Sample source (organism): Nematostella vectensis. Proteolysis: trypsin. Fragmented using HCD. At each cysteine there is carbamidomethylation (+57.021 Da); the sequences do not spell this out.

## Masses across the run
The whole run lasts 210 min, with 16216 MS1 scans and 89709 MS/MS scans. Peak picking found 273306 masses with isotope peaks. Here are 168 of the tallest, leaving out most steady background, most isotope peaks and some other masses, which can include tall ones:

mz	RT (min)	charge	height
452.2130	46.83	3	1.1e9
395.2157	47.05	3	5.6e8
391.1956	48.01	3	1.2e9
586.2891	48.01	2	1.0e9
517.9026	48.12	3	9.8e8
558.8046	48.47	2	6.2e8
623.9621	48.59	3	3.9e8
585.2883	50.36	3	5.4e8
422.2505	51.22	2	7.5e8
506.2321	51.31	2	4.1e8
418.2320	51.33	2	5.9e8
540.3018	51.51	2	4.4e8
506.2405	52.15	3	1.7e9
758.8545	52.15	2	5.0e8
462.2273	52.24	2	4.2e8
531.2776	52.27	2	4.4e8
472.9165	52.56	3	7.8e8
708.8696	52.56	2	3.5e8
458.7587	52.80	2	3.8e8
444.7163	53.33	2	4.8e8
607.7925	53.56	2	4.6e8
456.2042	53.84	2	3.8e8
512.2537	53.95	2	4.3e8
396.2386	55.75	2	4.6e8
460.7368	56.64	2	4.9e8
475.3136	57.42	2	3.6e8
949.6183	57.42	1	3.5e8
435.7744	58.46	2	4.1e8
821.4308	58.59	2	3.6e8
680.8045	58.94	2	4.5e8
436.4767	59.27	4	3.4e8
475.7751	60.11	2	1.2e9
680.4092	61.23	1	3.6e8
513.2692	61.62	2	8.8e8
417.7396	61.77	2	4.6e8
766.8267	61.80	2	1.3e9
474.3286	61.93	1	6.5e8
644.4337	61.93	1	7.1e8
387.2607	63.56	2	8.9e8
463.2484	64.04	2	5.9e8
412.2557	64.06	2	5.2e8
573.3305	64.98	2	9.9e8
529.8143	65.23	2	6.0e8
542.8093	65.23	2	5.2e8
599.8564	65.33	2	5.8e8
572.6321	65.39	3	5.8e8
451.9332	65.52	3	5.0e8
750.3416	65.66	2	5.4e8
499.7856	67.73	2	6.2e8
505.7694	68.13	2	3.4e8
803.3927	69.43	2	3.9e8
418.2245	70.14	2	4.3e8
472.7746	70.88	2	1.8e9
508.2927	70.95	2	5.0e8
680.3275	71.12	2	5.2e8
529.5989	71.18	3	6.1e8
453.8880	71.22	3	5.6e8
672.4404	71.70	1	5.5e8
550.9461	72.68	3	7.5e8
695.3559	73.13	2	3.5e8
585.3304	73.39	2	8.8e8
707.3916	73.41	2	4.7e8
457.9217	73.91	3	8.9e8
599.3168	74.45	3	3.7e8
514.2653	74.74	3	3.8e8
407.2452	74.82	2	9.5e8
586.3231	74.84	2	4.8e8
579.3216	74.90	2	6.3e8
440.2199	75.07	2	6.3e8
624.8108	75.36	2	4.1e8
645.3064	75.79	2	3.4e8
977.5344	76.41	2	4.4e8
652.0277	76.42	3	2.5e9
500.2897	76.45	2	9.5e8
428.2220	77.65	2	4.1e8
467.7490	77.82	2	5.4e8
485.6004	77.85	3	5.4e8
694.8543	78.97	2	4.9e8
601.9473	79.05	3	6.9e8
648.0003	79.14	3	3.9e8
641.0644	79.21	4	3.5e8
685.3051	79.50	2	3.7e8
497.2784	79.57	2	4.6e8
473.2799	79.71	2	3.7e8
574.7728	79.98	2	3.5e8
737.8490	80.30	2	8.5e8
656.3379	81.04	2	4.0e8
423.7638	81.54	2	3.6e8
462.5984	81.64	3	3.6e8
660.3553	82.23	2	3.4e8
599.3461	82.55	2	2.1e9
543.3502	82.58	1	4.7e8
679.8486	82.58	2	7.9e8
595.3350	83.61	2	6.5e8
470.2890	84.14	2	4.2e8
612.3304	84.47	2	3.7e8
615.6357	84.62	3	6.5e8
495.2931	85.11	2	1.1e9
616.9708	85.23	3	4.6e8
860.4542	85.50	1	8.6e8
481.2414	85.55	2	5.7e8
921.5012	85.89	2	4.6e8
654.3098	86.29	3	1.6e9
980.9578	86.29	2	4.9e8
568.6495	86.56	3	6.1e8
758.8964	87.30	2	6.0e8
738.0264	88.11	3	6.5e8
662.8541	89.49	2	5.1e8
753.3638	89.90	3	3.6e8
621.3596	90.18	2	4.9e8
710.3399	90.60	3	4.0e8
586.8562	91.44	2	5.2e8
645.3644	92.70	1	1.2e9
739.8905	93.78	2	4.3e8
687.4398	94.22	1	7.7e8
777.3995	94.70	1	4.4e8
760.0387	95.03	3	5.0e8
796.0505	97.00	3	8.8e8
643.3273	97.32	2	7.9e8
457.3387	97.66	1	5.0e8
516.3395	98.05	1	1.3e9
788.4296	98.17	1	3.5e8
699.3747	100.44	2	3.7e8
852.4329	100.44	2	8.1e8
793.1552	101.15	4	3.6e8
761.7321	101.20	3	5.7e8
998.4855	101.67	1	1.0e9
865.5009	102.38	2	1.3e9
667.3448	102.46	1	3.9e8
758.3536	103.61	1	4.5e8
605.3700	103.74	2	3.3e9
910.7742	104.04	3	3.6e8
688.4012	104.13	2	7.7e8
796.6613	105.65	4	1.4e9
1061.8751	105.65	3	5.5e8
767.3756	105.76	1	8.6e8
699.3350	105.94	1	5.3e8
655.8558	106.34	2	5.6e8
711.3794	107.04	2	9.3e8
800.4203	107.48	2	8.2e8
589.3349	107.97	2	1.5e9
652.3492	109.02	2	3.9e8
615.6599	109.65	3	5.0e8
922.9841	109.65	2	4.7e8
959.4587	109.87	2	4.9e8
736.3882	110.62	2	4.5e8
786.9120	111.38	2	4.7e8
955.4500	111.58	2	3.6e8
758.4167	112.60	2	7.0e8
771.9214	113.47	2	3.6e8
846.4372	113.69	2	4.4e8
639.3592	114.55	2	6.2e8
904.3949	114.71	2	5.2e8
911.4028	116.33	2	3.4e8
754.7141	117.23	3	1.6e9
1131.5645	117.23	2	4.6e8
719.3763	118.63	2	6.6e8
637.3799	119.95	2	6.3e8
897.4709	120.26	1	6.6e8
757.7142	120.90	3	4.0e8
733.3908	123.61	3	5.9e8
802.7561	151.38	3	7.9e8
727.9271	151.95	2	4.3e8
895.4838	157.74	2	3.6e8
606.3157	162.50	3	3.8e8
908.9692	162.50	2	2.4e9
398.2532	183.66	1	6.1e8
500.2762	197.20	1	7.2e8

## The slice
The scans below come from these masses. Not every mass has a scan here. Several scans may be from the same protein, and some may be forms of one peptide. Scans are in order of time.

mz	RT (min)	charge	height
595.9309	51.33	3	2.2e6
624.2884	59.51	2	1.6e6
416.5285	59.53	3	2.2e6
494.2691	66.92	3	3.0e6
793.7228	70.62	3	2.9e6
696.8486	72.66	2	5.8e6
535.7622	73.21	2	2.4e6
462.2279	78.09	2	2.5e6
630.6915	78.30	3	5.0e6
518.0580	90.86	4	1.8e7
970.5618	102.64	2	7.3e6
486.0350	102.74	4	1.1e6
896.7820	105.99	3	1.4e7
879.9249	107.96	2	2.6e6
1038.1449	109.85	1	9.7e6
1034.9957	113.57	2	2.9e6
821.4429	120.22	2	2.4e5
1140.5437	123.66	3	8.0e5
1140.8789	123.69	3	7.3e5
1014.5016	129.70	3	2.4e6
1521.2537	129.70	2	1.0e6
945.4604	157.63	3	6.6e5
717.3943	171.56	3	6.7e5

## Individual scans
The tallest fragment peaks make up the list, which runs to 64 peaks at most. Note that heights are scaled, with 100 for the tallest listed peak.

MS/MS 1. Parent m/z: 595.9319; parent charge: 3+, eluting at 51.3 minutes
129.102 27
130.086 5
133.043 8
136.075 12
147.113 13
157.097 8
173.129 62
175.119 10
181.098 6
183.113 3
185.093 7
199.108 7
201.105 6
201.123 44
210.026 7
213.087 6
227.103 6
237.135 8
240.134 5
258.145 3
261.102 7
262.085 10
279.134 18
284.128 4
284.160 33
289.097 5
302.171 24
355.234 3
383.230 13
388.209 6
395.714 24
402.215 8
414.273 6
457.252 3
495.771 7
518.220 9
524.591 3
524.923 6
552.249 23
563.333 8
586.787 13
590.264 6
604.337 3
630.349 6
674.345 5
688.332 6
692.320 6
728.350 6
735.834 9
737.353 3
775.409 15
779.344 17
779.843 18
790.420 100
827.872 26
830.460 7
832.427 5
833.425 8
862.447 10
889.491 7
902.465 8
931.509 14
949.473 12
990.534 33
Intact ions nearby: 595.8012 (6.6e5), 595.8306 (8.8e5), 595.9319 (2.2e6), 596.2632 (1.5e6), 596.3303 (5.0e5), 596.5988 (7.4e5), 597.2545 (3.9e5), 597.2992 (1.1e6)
Peak identities: none made
Interpretation: not identified

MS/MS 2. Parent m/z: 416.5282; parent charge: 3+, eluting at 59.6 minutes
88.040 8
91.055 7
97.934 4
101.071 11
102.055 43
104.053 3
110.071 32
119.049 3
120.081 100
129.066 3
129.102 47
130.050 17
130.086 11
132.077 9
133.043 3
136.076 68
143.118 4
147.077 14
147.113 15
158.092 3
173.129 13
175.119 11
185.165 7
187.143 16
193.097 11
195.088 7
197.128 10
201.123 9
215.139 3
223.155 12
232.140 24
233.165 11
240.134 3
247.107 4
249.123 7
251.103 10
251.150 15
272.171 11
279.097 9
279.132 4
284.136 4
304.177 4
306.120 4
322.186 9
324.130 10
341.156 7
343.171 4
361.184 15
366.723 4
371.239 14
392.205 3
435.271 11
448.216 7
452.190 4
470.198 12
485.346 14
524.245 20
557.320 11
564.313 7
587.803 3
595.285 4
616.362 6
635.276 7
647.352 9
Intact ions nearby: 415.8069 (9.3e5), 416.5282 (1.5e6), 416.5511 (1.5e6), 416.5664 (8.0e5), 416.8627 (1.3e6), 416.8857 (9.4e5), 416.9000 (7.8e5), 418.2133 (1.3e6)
Peak identities: 175.119 [y1], 232.140 [y2], 361.184 [y3], 524.245 [y4], 448.216 [b4], 595.285 [b5], 158.092 [y1-17], 343.171 [y3-18], 635.276 [y5-18], 88.040 [immonium D], 102.055 [immonium E], 120.081 [immonium F], 136.076 [immonium Y]
Interpretation: KFDGFEYEGR 99%
From: RRM domain-containing protein (NEMVEDRAFT_v1g246176, A7SMB3)

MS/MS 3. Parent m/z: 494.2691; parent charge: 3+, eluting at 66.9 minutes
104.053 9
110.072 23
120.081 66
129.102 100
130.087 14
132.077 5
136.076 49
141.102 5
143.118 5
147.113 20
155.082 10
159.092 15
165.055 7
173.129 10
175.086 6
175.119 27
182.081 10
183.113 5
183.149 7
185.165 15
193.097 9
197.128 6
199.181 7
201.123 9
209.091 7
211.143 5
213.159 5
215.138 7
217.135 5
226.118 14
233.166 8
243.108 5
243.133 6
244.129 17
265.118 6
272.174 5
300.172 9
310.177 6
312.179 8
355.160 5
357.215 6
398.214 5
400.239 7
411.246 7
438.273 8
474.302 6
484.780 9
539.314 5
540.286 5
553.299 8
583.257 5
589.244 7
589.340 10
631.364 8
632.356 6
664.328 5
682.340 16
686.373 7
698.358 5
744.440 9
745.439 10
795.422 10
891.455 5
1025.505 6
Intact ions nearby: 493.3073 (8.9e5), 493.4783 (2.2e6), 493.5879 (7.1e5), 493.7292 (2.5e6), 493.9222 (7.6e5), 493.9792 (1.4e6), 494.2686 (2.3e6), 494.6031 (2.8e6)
Peak identities: 147.113 [y1], 310.177 [y2], 438.273 [y3], 553.299 [y4], 682.340 [y5], 795.422 [y6], 398.214 [y6(2+)], 1025.505 [y8], 244.129 [b2], 357.215 [b3], 686.373 [b6], 129.102 [y1-18], 130.087 [y1-17], 664.328 [y5-18], 226.118 [b2-18], 539.314 [b5-18], 136.076 [immonium Y]
Interpretation: DKLVTELEDKYK 99%
From: GrpE protein homolog (NEMVEDRAFT_v1g179966, A7RMW1)

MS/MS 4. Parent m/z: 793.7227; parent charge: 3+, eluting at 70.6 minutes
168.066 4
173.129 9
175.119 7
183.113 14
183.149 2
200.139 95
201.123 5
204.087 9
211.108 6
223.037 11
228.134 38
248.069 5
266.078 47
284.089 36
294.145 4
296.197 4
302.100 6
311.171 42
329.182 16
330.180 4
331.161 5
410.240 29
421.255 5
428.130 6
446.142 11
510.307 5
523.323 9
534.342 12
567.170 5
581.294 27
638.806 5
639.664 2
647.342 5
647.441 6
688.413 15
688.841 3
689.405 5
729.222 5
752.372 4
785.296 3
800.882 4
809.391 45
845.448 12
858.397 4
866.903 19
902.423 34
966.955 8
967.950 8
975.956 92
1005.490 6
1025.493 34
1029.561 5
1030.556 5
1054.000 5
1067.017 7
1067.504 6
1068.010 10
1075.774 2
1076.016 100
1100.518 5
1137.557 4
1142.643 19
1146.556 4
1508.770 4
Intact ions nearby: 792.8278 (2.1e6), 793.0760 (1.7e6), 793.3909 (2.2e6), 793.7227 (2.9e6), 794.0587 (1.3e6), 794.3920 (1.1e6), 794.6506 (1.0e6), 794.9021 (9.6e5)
Peak identities: 175.119 [y1], 647.342 [y7], 845.448 [y9], 581.294 [y11(2+)], 638.806 [y12(2+)], 752.372 [y14(2+)], 809.391 [y15(2+)], 866.903 [y16(2+)], 902.423 [y17(2+)], 975.956 [y18(2+)], 1025.493 [y19(2+)], 1076.016 [y20(2+)], 228.134 [b2], 329.182 [b3], 966.955 [b18(2+)], 330.180 [y3-17], 800.882 [y15-17(2+)], 1067.504 [y20-17(2+)], 211.108 [b2-17], 311.171 [b3-18], 410.240 [b4-18], 858.397 [b8-17], 200.139 [a2], 173.129 [internal TV-28], 183.113 [internal TV-18], 201.123 [internal TV], 1068.010 [y20-17(2+) 13C]
Interpretation: NITVFADNQVDRCPTGSGVTAR at M+1 99%
From: trans-L-3-hydroxyproline dehydratase (NEMVEDRAFT_v1g230391, A7SKB9)

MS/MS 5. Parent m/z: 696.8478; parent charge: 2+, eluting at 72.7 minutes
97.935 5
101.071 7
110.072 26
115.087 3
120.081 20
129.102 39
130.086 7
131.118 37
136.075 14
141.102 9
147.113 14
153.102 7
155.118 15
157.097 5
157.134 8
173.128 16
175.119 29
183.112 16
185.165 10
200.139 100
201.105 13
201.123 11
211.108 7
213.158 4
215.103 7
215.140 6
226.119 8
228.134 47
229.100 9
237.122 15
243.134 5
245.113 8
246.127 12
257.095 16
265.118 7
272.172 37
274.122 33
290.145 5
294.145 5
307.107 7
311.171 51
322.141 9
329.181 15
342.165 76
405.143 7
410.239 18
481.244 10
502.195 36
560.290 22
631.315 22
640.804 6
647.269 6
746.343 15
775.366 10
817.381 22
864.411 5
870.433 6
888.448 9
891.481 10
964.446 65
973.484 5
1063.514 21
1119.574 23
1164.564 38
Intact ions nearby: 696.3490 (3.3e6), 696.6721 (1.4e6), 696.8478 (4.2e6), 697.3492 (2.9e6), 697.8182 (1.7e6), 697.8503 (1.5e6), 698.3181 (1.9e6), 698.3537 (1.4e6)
Peak identities: 175.119 [y1], 290.145 [y2], 631.315 [y5], 746.343 [y6], 817.381 [y7], 964.446 [y8], 1063.514 [y9], 1164.564 [y10], 228.134 [b2], 329.181 [b3], 211.108 [b2-17], 311.171 [b3-18], 410.239 [b4-18], 200.139 [a2], 173.128 [internal TV-28], 183.112 [internal TV-18], 201.123 [internal TV], 215.103 [internal VD], 215.140 [internal IT], 101.071 [immonium Q], 120.081 [immonium F]
Interpretation: NITVFADNQVDR at M+1 99%
From: trans-L-3-hydroxyproline dehydratase (NEMVEDRAFT_v1g230391, A7SKB9)

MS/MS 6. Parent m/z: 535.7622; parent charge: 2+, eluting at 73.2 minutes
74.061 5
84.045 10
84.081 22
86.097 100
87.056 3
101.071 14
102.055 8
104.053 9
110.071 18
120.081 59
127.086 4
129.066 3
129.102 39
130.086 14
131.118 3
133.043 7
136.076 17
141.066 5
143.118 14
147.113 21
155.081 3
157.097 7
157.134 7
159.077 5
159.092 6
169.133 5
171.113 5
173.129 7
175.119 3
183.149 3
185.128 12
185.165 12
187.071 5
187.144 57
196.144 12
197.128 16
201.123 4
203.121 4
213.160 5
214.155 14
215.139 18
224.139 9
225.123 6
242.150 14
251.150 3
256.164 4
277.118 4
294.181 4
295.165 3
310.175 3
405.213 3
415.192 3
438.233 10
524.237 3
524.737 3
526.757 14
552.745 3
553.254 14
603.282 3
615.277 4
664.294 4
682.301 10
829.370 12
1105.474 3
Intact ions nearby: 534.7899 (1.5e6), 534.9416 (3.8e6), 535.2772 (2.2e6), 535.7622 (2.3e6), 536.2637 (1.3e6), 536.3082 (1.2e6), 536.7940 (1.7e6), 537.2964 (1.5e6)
Peak identities: 147.113 [y1], 294.181 [y2], 438.233 [y4], 553.254 [y5], 682.301 [y6], 829.370 [y7], 415.192 [y7(2+)], 242.150 [b2], 129.102 [y1-18], 130.086 [y1-17], 664.294 [y6-18], 224.139 [b2-18], 225.123 [b2-17], 615.277 [b5-18], 101.071 [a1], 214.155 [a2], 526.757 [precursor-18(2+)], 277.118 [internal FE], 84.045 [immonium E-18], 84.081 [immonium K-17], 86.097 [immonium L/I], 102.055 [immonium E], 120.081 [immonium F]
Interpretation: QLFEDSGFK 99%
From: RRM domain-containing protein (NEMVEDRAFT_v1g246176, A7SMB3)

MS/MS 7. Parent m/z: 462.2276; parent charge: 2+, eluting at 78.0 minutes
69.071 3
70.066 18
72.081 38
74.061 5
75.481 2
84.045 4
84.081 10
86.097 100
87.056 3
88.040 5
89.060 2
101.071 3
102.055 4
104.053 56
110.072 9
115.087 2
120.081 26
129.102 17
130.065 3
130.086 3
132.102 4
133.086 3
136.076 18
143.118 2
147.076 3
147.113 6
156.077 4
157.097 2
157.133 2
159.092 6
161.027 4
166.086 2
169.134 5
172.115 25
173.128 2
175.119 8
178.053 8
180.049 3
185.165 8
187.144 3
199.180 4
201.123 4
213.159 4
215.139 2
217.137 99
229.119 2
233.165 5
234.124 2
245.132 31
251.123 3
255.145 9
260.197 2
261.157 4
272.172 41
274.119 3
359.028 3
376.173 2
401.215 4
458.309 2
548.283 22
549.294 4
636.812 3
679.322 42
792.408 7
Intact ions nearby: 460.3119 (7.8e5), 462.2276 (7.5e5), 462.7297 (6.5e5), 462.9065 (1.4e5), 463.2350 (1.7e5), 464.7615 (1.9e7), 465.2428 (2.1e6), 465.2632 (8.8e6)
Peak identities: 175.119 [y1], 272.172 [y2], 401.215 [y3], 548.283 [y4], 679.322 [y5], 792.408 [y6], 245.132 [b2], 376.173 [b3], 255.145 [y2-17], 217.137 [a2], 70.066 [immonium P], 84.045 [immonium E-18], 86.097 [immonium L/I], 102.055 [immonium E], 104.053 [immonium M], 120.081 [immonium F]
Interpretation: MLMFEPR 99%
From: trans-L-3-hydroxyproline dehydratase (NEMVEDRAFT_v1g230391, A7SKB9)

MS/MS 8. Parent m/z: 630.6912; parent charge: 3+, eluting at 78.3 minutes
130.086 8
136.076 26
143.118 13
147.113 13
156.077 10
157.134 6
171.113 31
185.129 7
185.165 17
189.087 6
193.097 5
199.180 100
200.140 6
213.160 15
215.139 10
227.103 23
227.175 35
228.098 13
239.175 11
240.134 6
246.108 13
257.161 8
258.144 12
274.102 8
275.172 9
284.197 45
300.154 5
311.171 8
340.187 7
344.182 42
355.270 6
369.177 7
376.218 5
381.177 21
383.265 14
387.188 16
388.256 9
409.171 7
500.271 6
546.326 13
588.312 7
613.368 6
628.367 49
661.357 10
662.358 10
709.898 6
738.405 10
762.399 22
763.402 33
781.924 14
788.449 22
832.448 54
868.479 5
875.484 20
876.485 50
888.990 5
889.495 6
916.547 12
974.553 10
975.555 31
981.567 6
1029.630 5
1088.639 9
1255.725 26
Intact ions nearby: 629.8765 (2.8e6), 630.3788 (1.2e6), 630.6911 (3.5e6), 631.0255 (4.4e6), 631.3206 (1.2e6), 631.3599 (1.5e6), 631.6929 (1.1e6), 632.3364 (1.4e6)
Peak identities: 147.113 [y1], 275.172 [y2], 388.256 [y3], 788.449 [y7], 916.547 [y8], 1029.630 [y9], 1255.725 [y11], 628.367 [y11(2+)], 709.898 [y12(2+)], 738.405 [y13(2+)], 781.924 [y14(2+)], 832.448 [y15(2+)], 888.990 [y16(2+)], 227.175 [b2], 130.086 [y1-17], 257.161 [y2-18], 258.144 [y2-17], 199.180 [a2], 228.098 [internal TSG-18], 246.108 [internal TSG], 340.187 [internal PEI], 344.182 [internal ETI], 409.171 [internal TSGY], 136.076 [immonium Y], 889.495 [y16(2+) 13C]
Interpretation: IITSGYPEIKGETILQK 99%
From: trans-L-3-hydroxyproline dehydratase (NEMVEDRAFT_v1g230391, A7SKB9)
Probable second peptide in the scan: VALVLTDGIQTK [z=2] - 171.113 [b2], 284.197 [b3], 376.218 [y3], 383.265 [b4], 546.326 [y5], 762.399 [y7], 875.484 [y8], 974.553 [y9]

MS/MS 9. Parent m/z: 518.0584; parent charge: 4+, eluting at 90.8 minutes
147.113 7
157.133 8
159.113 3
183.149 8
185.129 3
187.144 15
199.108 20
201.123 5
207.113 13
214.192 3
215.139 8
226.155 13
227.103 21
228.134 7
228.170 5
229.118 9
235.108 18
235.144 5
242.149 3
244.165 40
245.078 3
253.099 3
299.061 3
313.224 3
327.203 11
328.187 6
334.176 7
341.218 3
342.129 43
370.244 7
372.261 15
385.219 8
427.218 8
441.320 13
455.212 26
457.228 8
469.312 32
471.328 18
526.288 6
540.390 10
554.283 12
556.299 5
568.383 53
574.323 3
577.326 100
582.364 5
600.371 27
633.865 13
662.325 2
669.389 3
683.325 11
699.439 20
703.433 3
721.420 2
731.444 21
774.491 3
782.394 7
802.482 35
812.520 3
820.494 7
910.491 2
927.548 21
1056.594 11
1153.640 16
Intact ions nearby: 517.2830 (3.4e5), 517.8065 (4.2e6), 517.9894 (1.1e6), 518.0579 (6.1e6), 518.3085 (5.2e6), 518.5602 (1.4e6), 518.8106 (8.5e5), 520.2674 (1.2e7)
Peak identities: 147.113 [y1], 244.165 [y2], 372.261 [y3], 471.328 [y4], 600.371 [y5], 699.439 [y6], 812.520 [y7], 927.548 [y8], 1056.594 [y9], 1153.640 [y10], 577.326 [y10(2+)], 385.219 [y10(3+)], 633.865 [y11(2+)], 669.389 [y12(2+)], 370.244 [b4], 469.312 [b5], 568.383 [b6], 731.444 [b7], 802.482 [b8], 582.364 [y5-18], 341.218 [y6-18(2+)], 226.155 [b5-18(2+)], 214.192 [a2], 441.320 [a5], 540.390 [a6], 774.491 [a8], 157.133 [internal AL-28], 185.129 [internal AL], 199.108 [internal PE-28], 201.123 [internal DL-28], 207.113 [internal YA-28], 227.103 [internal PE], 228.134 [internal GAV], 228.170 [internal VK], 229.118 [internal DL], 235.108 [internal YA], 242.149 [internal IGA], 245.078 [internal ED], 327.203 [internal GAVV], 328.187 [internal DLV], 334.176 [internal VYA], 342.129 [internal PED], 455.212 [internal LPED], 457.228 [internal EDLV], 554.283 [internal PEDLV], 683.325 [internal PEDLVE]
Interpretation: KIGAVVYALPEDLVEVKPK at M+1 99%
From: Uncharacterized protein (NEMVEDRAFT_v1g167354, A7S7E1)

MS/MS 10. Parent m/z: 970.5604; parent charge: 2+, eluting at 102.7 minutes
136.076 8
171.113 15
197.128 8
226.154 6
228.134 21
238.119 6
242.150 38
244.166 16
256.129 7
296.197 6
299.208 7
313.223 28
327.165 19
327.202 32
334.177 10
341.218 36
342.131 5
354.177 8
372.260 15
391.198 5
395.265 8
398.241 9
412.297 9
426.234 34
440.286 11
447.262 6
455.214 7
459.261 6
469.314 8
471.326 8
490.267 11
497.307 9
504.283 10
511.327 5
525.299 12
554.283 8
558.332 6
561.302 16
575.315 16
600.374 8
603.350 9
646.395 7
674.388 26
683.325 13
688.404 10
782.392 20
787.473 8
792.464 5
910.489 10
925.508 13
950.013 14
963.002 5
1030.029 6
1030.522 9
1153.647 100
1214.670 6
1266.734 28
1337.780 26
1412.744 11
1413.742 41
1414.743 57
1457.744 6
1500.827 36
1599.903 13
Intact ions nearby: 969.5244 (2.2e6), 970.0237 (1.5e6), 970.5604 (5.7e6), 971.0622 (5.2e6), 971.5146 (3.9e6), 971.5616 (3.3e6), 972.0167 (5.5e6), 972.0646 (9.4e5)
Peak identities: 244.166 [y2], 372.260 [y3], 471.326 [y4], 600.374 [y5], 1153.647 [y10], 1266.734 [y11], 1500.827 [y13], 1599.903 [y14], 171.113 [b2], 242.150 [b3], 341.218 [b4], 440.286 [b5], 603.350 [b6], 674.388 [b7], 787.473 [b8], 226.154 [y2-18], 313.223 [a4], 646.395 [a7], 228.134 [internal GAV], 327.202 [internal GAVV], 334.177 [internal VYA], 342.131 [internal PED], 447.262 [internal VYAL], 455.214 [internal LPED], 554.283 [internal PEDLV], 683.325 [internal PEDLVE], 136.076 [immonium Y]
Interpretation: IGAVVYALPEDLVEVKPK 99%
From: Uncharacterized protein (NEMVEDRAFT_v1g167354, A7S7E1)

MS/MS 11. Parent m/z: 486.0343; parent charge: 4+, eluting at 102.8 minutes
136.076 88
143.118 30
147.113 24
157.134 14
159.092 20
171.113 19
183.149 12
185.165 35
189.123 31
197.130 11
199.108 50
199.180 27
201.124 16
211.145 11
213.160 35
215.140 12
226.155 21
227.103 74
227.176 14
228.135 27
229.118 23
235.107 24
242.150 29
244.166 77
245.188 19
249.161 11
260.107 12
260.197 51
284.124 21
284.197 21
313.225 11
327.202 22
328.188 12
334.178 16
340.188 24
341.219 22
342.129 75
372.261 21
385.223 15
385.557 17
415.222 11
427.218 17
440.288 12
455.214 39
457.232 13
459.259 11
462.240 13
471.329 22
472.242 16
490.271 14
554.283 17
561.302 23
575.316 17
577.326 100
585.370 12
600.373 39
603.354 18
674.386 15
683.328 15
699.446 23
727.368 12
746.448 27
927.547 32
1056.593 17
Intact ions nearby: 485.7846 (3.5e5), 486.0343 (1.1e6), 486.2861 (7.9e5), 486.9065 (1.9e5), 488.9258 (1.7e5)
Peak identities: 147.113 [y1], 244.166 [y2], 372.261 [y3], 471.329 [y4], 600.373 [y5], 699.446 [y6], 927.547 [y8], 1056.593 [y9], 577.326 [y10(2+)], 385.223 [y10(3+)], 171.113 [b2], 242.150 [b3], 341.219 [b4], 440.288 [b5], 603.354 [b6], 674.386 [b7], 226.155 [y2-18], 143.118 [a2], 313.225 [a4], 228.135 [internal GAV], 327.202 [internal GAVV], 328.188 [internal DLV], 334.178 [internal VYA], 340.188 [internal LPE], 342.129 [internal PED], 455.214 [internal LPED], 457.232 [internal EDLV], 554.283 [internal PEDLV], 683.328 [internal PEDLVE], 136.076 [immonium Y], 385.557 [y10(3+) 13C]
Interpretation: IGAVVYALPEDLVEVKPK at M+1 99%
From: Uncharacterized protein (NEMVEDRAFT_v1g167354, A7S7E1)

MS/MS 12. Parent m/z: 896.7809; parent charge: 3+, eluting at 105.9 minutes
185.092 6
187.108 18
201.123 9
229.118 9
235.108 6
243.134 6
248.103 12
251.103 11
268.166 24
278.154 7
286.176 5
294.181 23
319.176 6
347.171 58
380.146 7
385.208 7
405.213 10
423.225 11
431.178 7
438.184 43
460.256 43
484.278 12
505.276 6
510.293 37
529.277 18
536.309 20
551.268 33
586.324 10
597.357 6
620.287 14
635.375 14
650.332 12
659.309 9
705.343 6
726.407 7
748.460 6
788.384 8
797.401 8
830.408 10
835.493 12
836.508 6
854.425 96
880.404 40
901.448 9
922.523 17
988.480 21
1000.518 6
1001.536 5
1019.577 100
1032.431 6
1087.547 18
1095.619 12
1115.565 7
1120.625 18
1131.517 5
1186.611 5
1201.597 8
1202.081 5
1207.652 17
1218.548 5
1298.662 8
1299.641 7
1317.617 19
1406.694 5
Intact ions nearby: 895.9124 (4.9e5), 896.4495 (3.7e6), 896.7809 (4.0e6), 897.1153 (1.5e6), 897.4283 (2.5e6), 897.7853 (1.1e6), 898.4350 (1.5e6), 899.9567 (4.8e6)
Peak identities: none made
Interpretation: no peptide assigned

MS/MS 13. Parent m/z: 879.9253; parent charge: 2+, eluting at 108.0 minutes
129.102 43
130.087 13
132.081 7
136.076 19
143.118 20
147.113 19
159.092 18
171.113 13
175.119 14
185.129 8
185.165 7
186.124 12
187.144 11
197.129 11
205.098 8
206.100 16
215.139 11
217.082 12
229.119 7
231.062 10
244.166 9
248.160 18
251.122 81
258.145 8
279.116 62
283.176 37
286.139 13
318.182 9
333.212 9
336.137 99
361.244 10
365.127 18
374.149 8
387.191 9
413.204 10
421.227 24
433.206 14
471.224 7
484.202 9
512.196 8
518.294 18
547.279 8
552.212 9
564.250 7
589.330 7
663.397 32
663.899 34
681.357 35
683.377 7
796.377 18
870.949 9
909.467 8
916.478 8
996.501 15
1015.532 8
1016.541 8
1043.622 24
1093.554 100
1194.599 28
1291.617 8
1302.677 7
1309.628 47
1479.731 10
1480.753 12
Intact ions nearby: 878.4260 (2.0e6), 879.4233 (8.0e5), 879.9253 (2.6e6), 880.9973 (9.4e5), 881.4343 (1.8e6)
Peak identities: 147.113 [y1], 333.212 [y3], 518.294 [y5], 681.357 [y6], 796.377 [y7], 909.467 [y8], 996.501 [y9], 1093.554 [y10], 547.279 [y10(2+)], 1194.599 [y11], 1309.628 [y12], 1479.731 [y14], 279.116 [b2], 336.137 [b3], 564.250 [b5], 129.102 [y1-18], 130.087 [y1-17], 1291.617 [y12-18], 251.122 [a2], 143.118 [internal GI-28], 171.113 [internal GI], 205.098 [internal FG], 217.082 [internal DT], 229.119 [internal ID], 286.139 [internal GID], 318.182 [internal FGI], 413.204 [internal PSLD], 433.206 [internal FGID], 136.076 [immonium Y]
Interpretation: MFGIDTPSLDYGQSVK at M+1 99%
From: Kynurenine formamidase (NEMVEDRAFT_v1g239087, A7RLA4)

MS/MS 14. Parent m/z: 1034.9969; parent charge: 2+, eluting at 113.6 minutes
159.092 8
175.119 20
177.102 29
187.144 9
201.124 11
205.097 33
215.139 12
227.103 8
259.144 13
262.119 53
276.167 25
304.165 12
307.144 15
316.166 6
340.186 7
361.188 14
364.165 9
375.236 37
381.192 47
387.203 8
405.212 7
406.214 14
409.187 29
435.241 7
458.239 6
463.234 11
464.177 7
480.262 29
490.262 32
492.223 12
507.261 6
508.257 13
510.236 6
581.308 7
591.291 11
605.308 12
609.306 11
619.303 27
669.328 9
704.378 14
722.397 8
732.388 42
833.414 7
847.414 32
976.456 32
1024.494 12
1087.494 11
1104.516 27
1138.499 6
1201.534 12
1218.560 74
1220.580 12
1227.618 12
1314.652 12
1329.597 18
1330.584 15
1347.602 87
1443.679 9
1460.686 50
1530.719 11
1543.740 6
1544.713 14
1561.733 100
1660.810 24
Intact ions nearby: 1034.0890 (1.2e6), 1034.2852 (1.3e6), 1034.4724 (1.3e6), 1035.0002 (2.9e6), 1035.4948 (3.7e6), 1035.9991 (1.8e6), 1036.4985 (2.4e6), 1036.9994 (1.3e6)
Peak identities: 175.119 [y1], 276.167 [y2], 375.236 [y3], 490.262 [y4], 619.303 [y5], 732.388 [y6], 847.414 [y7], 976.456 [y8], 1104.516 [y9], 1218.560 [y10], 1347.602 [y11], 1460.686 [y12], 1561.733 [y13], 1660.810 [y14], 205.097 [b2], 262.119 [b3], 409.187 [b4], 508.257 [b5], 609.306 [b6], 1087.494 [y9-17], 1201.534 [y10-17], 1329.597 [y11-18], 1330.584 [y11-17], 1544.713 [y13-17], 591.291 [b6-18], 704.378 [b7-18], 833.414 [b8-18], 177.102 [a2], 381.192 [a4], 480.262 [a5], 581.308 [a6], 187.144 [internal TL-28], 201.124 [internal VT], 215.139 [internal TL], 304.165 [internal GFV], 405.212 [internal GFVT]
Interpretation: GFGFVTLENQEDLEDVTR 99%
From: RRM domain-containing protein (NEMVEDRAFT_v1g246176, A7SMB3)

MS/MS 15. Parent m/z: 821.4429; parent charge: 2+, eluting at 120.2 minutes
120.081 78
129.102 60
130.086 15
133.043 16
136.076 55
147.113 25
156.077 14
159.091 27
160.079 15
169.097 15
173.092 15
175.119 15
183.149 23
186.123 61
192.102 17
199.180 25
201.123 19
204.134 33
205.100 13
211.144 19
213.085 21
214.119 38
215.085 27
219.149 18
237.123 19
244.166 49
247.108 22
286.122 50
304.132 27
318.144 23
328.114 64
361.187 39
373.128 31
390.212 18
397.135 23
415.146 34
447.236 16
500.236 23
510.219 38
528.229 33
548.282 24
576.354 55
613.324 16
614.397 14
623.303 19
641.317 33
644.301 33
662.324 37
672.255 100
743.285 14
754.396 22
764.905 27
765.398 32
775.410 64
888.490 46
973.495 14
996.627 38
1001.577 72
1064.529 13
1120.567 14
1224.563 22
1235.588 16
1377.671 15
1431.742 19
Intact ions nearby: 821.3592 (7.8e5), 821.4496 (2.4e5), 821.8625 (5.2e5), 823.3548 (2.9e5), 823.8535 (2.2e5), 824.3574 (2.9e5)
Peak identities: 147.113 [y1], 204.134 [y2], 390.212 [y3], 447.236 [y4], 548.282 [y5], 662.324 [y6], 775.410 [y7], 888.490 [y8], 1001.577 [y9], 1431.742 [y13], 764.905 [y14(2+)], 211.144 [b2], 528.229 [b5], 641.317 [b6], 754.396 [b7], 129.102 [y1-18], 130.086 [y1-17], 186.123 [y2-18], 510.219 [b5-18], 623.303 [b6-18], 183.149 [a2], 500.236 [a5], 328.114 [internal PDD], 415.146 [internal PDDS], 159.091 [immonium W]
Interpretation: IPDDSILLLNTGWGK 99%
From: Kynurenine formamidase (NEMVEDRAFT_v1g239087, A7RLA4)

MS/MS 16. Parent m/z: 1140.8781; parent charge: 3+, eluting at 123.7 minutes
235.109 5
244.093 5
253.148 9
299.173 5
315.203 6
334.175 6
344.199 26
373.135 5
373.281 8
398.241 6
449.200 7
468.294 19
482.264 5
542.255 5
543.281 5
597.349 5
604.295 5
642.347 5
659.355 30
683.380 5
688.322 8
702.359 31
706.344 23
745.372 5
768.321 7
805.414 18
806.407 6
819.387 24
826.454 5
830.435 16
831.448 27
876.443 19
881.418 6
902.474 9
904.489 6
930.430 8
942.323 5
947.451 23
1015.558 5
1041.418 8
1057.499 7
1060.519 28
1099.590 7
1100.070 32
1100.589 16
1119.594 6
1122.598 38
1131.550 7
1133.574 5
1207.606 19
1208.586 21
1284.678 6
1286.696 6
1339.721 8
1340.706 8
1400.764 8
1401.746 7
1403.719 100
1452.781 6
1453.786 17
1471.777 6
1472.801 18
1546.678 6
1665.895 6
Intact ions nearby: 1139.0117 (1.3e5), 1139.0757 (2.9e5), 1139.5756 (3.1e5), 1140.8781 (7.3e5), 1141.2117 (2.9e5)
Peak identities: 659.355 [y6], 819.387 [y7], 947.451 [y8], 1060.519 [y9], 1207.606 [y10], 604.295 [y10(2+)], 1403.719 [y12], 702.359 [y12(2+)], 235.109 [b2], 334.175 [b3], 449.200 [b4], 706.344 [b7], 805.414 [b8], 876.443 [b9], 930.430 [y8-17], 688.322 [b7-18], 344.199 [internal PVF], 745.372 [internal PVFIQC]
Interpretation: YAVDTGVVAVDTDSSSYGEVPVFIQCPCGVVK at M+2 90%
From: trans-L-3-hydroxyproline dehydratase (NEMVEDRAFT_v1g230391, A7SKB9)

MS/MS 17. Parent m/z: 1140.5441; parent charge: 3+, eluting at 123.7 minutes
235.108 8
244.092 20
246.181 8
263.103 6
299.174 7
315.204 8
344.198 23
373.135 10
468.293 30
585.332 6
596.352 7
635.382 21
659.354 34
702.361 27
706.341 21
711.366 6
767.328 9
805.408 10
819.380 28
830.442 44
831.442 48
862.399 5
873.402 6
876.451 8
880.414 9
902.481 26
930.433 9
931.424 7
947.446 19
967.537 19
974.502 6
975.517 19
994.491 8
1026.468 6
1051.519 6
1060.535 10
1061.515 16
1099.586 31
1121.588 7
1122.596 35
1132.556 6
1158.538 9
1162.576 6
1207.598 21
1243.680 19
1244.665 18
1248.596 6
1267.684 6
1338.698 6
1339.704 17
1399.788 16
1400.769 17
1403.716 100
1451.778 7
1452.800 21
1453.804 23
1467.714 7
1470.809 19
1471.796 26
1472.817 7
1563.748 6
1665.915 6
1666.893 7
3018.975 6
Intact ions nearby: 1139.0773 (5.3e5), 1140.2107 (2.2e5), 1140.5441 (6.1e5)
Peak identities: 246.181 [y2], 659.354 [y6], 819.380 [y7], 947.446 [y8], 1060.535 [y9], 1207.598 [y10], 1403.716 [y12], 702.361 [y12(2+)], 235.108 [b2], 706.341 [b7], 805.408 [b8], 876.451 [b9], 975.517 [b10], 344.198 [internal PVF]
Interpretation: YAVDTGVVAVDTDSSSYGEVPVFIQCPCGVVK at M+1 90%
From: trans-L-3-hydroxyproline dehydratase (NEMVEDRAFT_v1g230391, A7SKB9)

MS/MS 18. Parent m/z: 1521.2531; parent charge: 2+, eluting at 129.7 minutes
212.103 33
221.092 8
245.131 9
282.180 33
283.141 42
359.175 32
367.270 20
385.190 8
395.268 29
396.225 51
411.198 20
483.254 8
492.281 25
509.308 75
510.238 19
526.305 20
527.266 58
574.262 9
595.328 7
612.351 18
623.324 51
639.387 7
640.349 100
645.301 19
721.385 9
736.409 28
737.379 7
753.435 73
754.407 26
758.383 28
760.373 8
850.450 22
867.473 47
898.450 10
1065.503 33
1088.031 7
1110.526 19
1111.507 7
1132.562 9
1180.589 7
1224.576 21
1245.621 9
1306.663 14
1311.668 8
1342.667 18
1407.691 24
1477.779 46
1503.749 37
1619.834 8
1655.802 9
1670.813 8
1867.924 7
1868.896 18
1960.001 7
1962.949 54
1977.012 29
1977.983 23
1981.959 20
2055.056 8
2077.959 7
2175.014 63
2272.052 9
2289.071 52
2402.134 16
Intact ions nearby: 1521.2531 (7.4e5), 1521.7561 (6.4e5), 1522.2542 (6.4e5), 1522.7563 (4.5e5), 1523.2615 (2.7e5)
Peak identities: 221.092 [y2], 1065.503 [y10], 1306.663 [y12], 1962.949 [y18], 2077.959 [y19], 2175.014 [y20], 1088.031 [y20(2+)], 2289.071 [y21], 2402.134 [y22], 245.131 [b2], 359.175 [b3], 527.266 [b5], 640.349 [b6], 753.435 [b7], 867.473 [b8], 1977.012 [b18], 2272.052 [y21-17], 510.238 [b5-17], 623.324 [b6-17], 736.409 [b7-17], 850.450 [b8-17], 1960.001 [b18-17], 612.351 [a6], 212.103 [internal NP], 282.180 [internal PAL], 283.141 [internal NPA], 395.268 [internal PALI], 396.225 [internal INPA], 411.198 [internal PNAQ], 509.308 [internal PALIN], 574.262 [internal PNAQY], 645.301 [internal PNAQYA]
Interpretation: MINPALINPDPLSDEDKLPNAQYAISMA 90%
From: Uncharacterized protein (NEMVEDRAFT_v1g167354, A7S7E1)

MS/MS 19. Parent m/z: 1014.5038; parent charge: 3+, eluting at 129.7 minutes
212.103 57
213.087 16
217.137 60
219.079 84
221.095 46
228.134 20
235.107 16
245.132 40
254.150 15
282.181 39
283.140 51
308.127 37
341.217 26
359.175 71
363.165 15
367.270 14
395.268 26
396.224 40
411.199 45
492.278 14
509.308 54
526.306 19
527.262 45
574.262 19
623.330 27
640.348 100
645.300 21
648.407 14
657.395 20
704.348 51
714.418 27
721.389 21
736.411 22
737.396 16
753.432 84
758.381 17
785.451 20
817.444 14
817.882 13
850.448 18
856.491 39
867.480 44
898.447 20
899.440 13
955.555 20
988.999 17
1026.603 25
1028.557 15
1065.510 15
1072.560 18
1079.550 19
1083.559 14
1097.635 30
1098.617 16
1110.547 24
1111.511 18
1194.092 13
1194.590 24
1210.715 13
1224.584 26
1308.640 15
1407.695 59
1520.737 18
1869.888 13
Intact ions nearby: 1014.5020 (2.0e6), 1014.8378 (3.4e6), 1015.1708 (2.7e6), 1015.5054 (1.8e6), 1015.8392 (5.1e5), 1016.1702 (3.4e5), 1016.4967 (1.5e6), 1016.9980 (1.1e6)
Same neutral mass as scan 18, at another charge and at about the same time. The peaks in common include that scan's b2, b3, b5, b6, b7, b8, y2 and y10.
Peak identities: 221.095 [y2], 308.127 [y3], 1065.510 [y10], 245.132 [b2], 359.175 [b3], 527.262 [b5], 640.348 [b6], 753.432 [b7], 867.480 [b8], 1079.550 [b10], 988.999 [b18(2+)], 1194.092 [b22(2+)], 623.330 [b6-17], 736.411 [b7-17], 850.448 [b8-17], 217.137 [a2], 282.181 [internal PAL], 283.140 [internal NPA], 341.217 [internal LIN], 363.165 [internal AQY], 395.268 [internal PALI], 396.224 [internal INPA], 411.199 [internal PNAQ], 509.308 [internal PALIN], 574.262 [internal PNAQY], 645.300 [internal PNAQYA], 1194.590 [b22(2+) 13C]
Interpretation: MINPALINPDPLSDEDKLPNAQYAISMA 90%
From: Uncharacterized protein (NEMVEDRAFT_v1g167354, A7S7E1)

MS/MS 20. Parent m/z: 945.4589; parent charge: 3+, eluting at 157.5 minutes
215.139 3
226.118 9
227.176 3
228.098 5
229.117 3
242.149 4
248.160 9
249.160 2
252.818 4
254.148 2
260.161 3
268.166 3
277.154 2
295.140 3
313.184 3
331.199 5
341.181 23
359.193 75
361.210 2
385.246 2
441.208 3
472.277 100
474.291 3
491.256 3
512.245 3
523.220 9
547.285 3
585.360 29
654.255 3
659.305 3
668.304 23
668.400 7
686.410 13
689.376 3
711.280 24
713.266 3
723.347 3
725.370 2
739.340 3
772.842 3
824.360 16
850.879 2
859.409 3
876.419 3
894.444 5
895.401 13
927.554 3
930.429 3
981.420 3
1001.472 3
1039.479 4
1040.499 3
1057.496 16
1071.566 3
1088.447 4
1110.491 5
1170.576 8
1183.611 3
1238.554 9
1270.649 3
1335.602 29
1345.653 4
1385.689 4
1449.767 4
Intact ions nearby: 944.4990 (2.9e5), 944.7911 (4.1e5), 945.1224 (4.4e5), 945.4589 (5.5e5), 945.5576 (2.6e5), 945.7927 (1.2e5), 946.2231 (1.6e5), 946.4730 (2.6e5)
Peak identities: 248.160 [y2], 523.220 [y4], 654.255 [y5], 711.280 [y6], 824.360 [y7], 895.401 [y8], 1110.491 [y10], 1238.554 [y12], 1335.602 [y13], 668.304 [y13(2+)], 547.285 [b5], 894.444 [b8], 1057.496 [b9], 1170.576 [b10], 659.305 [y13-18(2+)], 876.419 [b8-18], 1039.479 [b9-18], 226.118 [internal PGA], 242.149 [internal ALG], 268.166 [internal LPG], 441.208 [internal PGASQ], 512.245 [internal PGASQA]
Interpretation: LGFTQFAEYLVDLPGASQALGMCDTK at M+2 99%
From: Uncharacterized protein (NEMVEDRAFT_v1g15979, A7STY3)

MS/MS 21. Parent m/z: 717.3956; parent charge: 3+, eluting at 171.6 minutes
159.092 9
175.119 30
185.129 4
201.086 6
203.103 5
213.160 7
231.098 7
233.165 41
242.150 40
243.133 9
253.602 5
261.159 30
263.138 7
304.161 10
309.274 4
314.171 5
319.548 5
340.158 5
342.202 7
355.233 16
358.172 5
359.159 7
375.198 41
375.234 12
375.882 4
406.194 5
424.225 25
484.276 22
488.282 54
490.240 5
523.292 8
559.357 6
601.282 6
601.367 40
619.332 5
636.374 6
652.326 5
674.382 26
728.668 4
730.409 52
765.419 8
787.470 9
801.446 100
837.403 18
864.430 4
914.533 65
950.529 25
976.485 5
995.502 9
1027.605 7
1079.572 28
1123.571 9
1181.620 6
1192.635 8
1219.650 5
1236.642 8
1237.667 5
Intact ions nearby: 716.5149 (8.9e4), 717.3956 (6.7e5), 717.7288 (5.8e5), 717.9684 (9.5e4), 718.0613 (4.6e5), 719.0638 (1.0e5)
Peak identities: 175.119 [y1], 304.161 [y2], 375.198 [y3], 488.282 [y4], 601.367 [y5], 730.409 [y6], 801.446 [y7], 914.533 [y8], 1027.605 [y9], 261.159 [b2], 424.225 [b3], 523.292 [b4], 636.374 [b5], 765.419 [b6], 995.502 [b8], 1123.571 [b9], 1236.642 [b10], 358.172 [y3-17], 233.165 [a2], 185.129 [internal LA], 201.086 [internal AE], 203.103 [internal ET-28], 213.160 [internal VL], 231.098 [internal ET], 242.150 [internal QI], 243.133 [internal LE], 263.138 [internal YV], 314.171 [internal LAE], 342.202 [internal VLE], 355.233 [internal QIL], 359.159 [internal TEQ], 484.276 [internal EQIL]
Interpretation: FLYVLETEQILAELLAER 99%
From: Uncharacterized protein (NEMVEDRAFT_v1g15979, A7STY3)

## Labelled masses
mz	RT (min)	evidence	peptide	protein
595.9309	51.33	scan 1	unknown	-
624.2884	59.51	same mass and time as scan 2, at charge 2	KFDGFEYEGR	RRM domain-containing protein (A7SMB3)
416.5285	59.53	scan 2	KFDGFEYEGR	RRM domain-containing protein (A7SMB3)
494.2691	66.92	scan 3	DKLVTELEDKYK	GrpE protein homolog (A7RMW1)
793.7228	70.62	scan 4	NITVFADNQVDRCPTGSGVTAR at M+1	trans-L-3-hydroxyproline dehydratase (A7SKB9)
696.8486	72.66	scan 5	NITVFADNQVDR at M+1	trans-L-3-hydroxyproline dehydratase (A7SKB9)
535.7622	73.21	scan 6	QLFEDSGFK	RRM domain-containing protein (A7SMB3)
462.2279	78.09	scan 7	MLMFEPR	trans-L-3-hydroxyproline dehydratase (A7SKB9)
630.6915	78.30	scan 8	IITSGYPEIKGETILQK	trans-L-3-hydroxyproline dehydratase (A7SKB9)
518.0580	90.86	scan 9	KIGAVVYALPEDLVEVKPK at M+1	Uncharacterized protein (A7S7E1)
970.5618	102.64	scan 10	IGAVVYALPEDLVEVKPK	Uncharacterized protein (A7S7E1)
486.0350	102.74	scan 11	IGAVVYALPEDLVEVKPK at M+1	Uncharacterized protein (A7S7E1)
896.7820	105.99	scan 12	unknown	-
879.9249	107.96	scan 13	MFGIDTPSLDYGQSVK at M+1	Kynurenine formamidase (A7RLA4)
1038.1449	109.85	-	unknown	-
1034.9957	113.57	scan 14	GFGFVTLENQEDLEDVTR	RRM domain-containing protein (A7SMB3)
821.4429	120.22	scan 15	IPDDSILLLNTGWGK	Kynurenine formamidase (A7RLA4)
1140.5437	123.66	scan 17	YAVDTGVVAVDTDSSSYGEVPVFIQCPCGVVK at M+1	trans-L-3-hydroxyproline dehydratase (A7SKB9)
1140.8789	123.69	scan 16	YAVDTGVVAVDTDSSSYGEVPVFIQCPCGVVK at M+2	trans-L-3-hydroxyproline dehydratase (A7SKB9)
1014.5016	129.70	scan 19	MINPALINPDPLSDEDKLPNAQYAISMA	Uncharacterized protein (A7S7E1)
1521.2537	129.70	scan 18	MINPALINPDPLSDEDKLPNAQYAISMA	Uncharacterized protein (A7S7E1)
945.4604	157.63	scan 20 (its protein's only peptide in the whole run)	LGFTQFAEYLVDLPGASQALGMCDTK at M+2	Uncharacterized protein (A7STY3) (rests on one peptide)
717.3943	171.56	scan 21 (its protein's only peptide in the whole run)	FLYVLETEQILAELLAER	Uncharacterized protein (A7STY3) (rests on one peptide)

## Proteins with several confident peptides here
- Scans 2, 6 and 14: 3 peptides of RRM domain-containing protein (NEMVEDRAFT_v1g246176, A7SMB3). These scans cover residues 27-35 and 53-80 of its 218 residues.
- Scans 4, 5, 7, 8, 16 and 17: 5 peptides of trans-L-3-hydroxyproline dehydratase (NEMVEDRAFT_v1g230391, A7SKB9). These scans cover residues 10-26, 40-46, 90-121 and 239-260 of its 333 residues.
- Scans 9, 10, 11, 18 and 19: 3 peptides of Uncharacterized protein (NEMVEDRAFT_v1g167354, A7S7E1). These scans cover residues 584-611 and 613-631 of its 656 residues.
- Scans 13 and 15: 2 peptides of Kynurenine formamidase (NEMVEDRAFT_v1g239087, A7RLA4). These scans cover residues 132-146 and 186-201 of its 285 residues.
- Scans 20 and 21: 2 peptides of Uncharacterized protein (NEMVEDRAFT_v1g15979, A7STY3). These scans cover residues 74-91 and 162-187 of its 219 residues.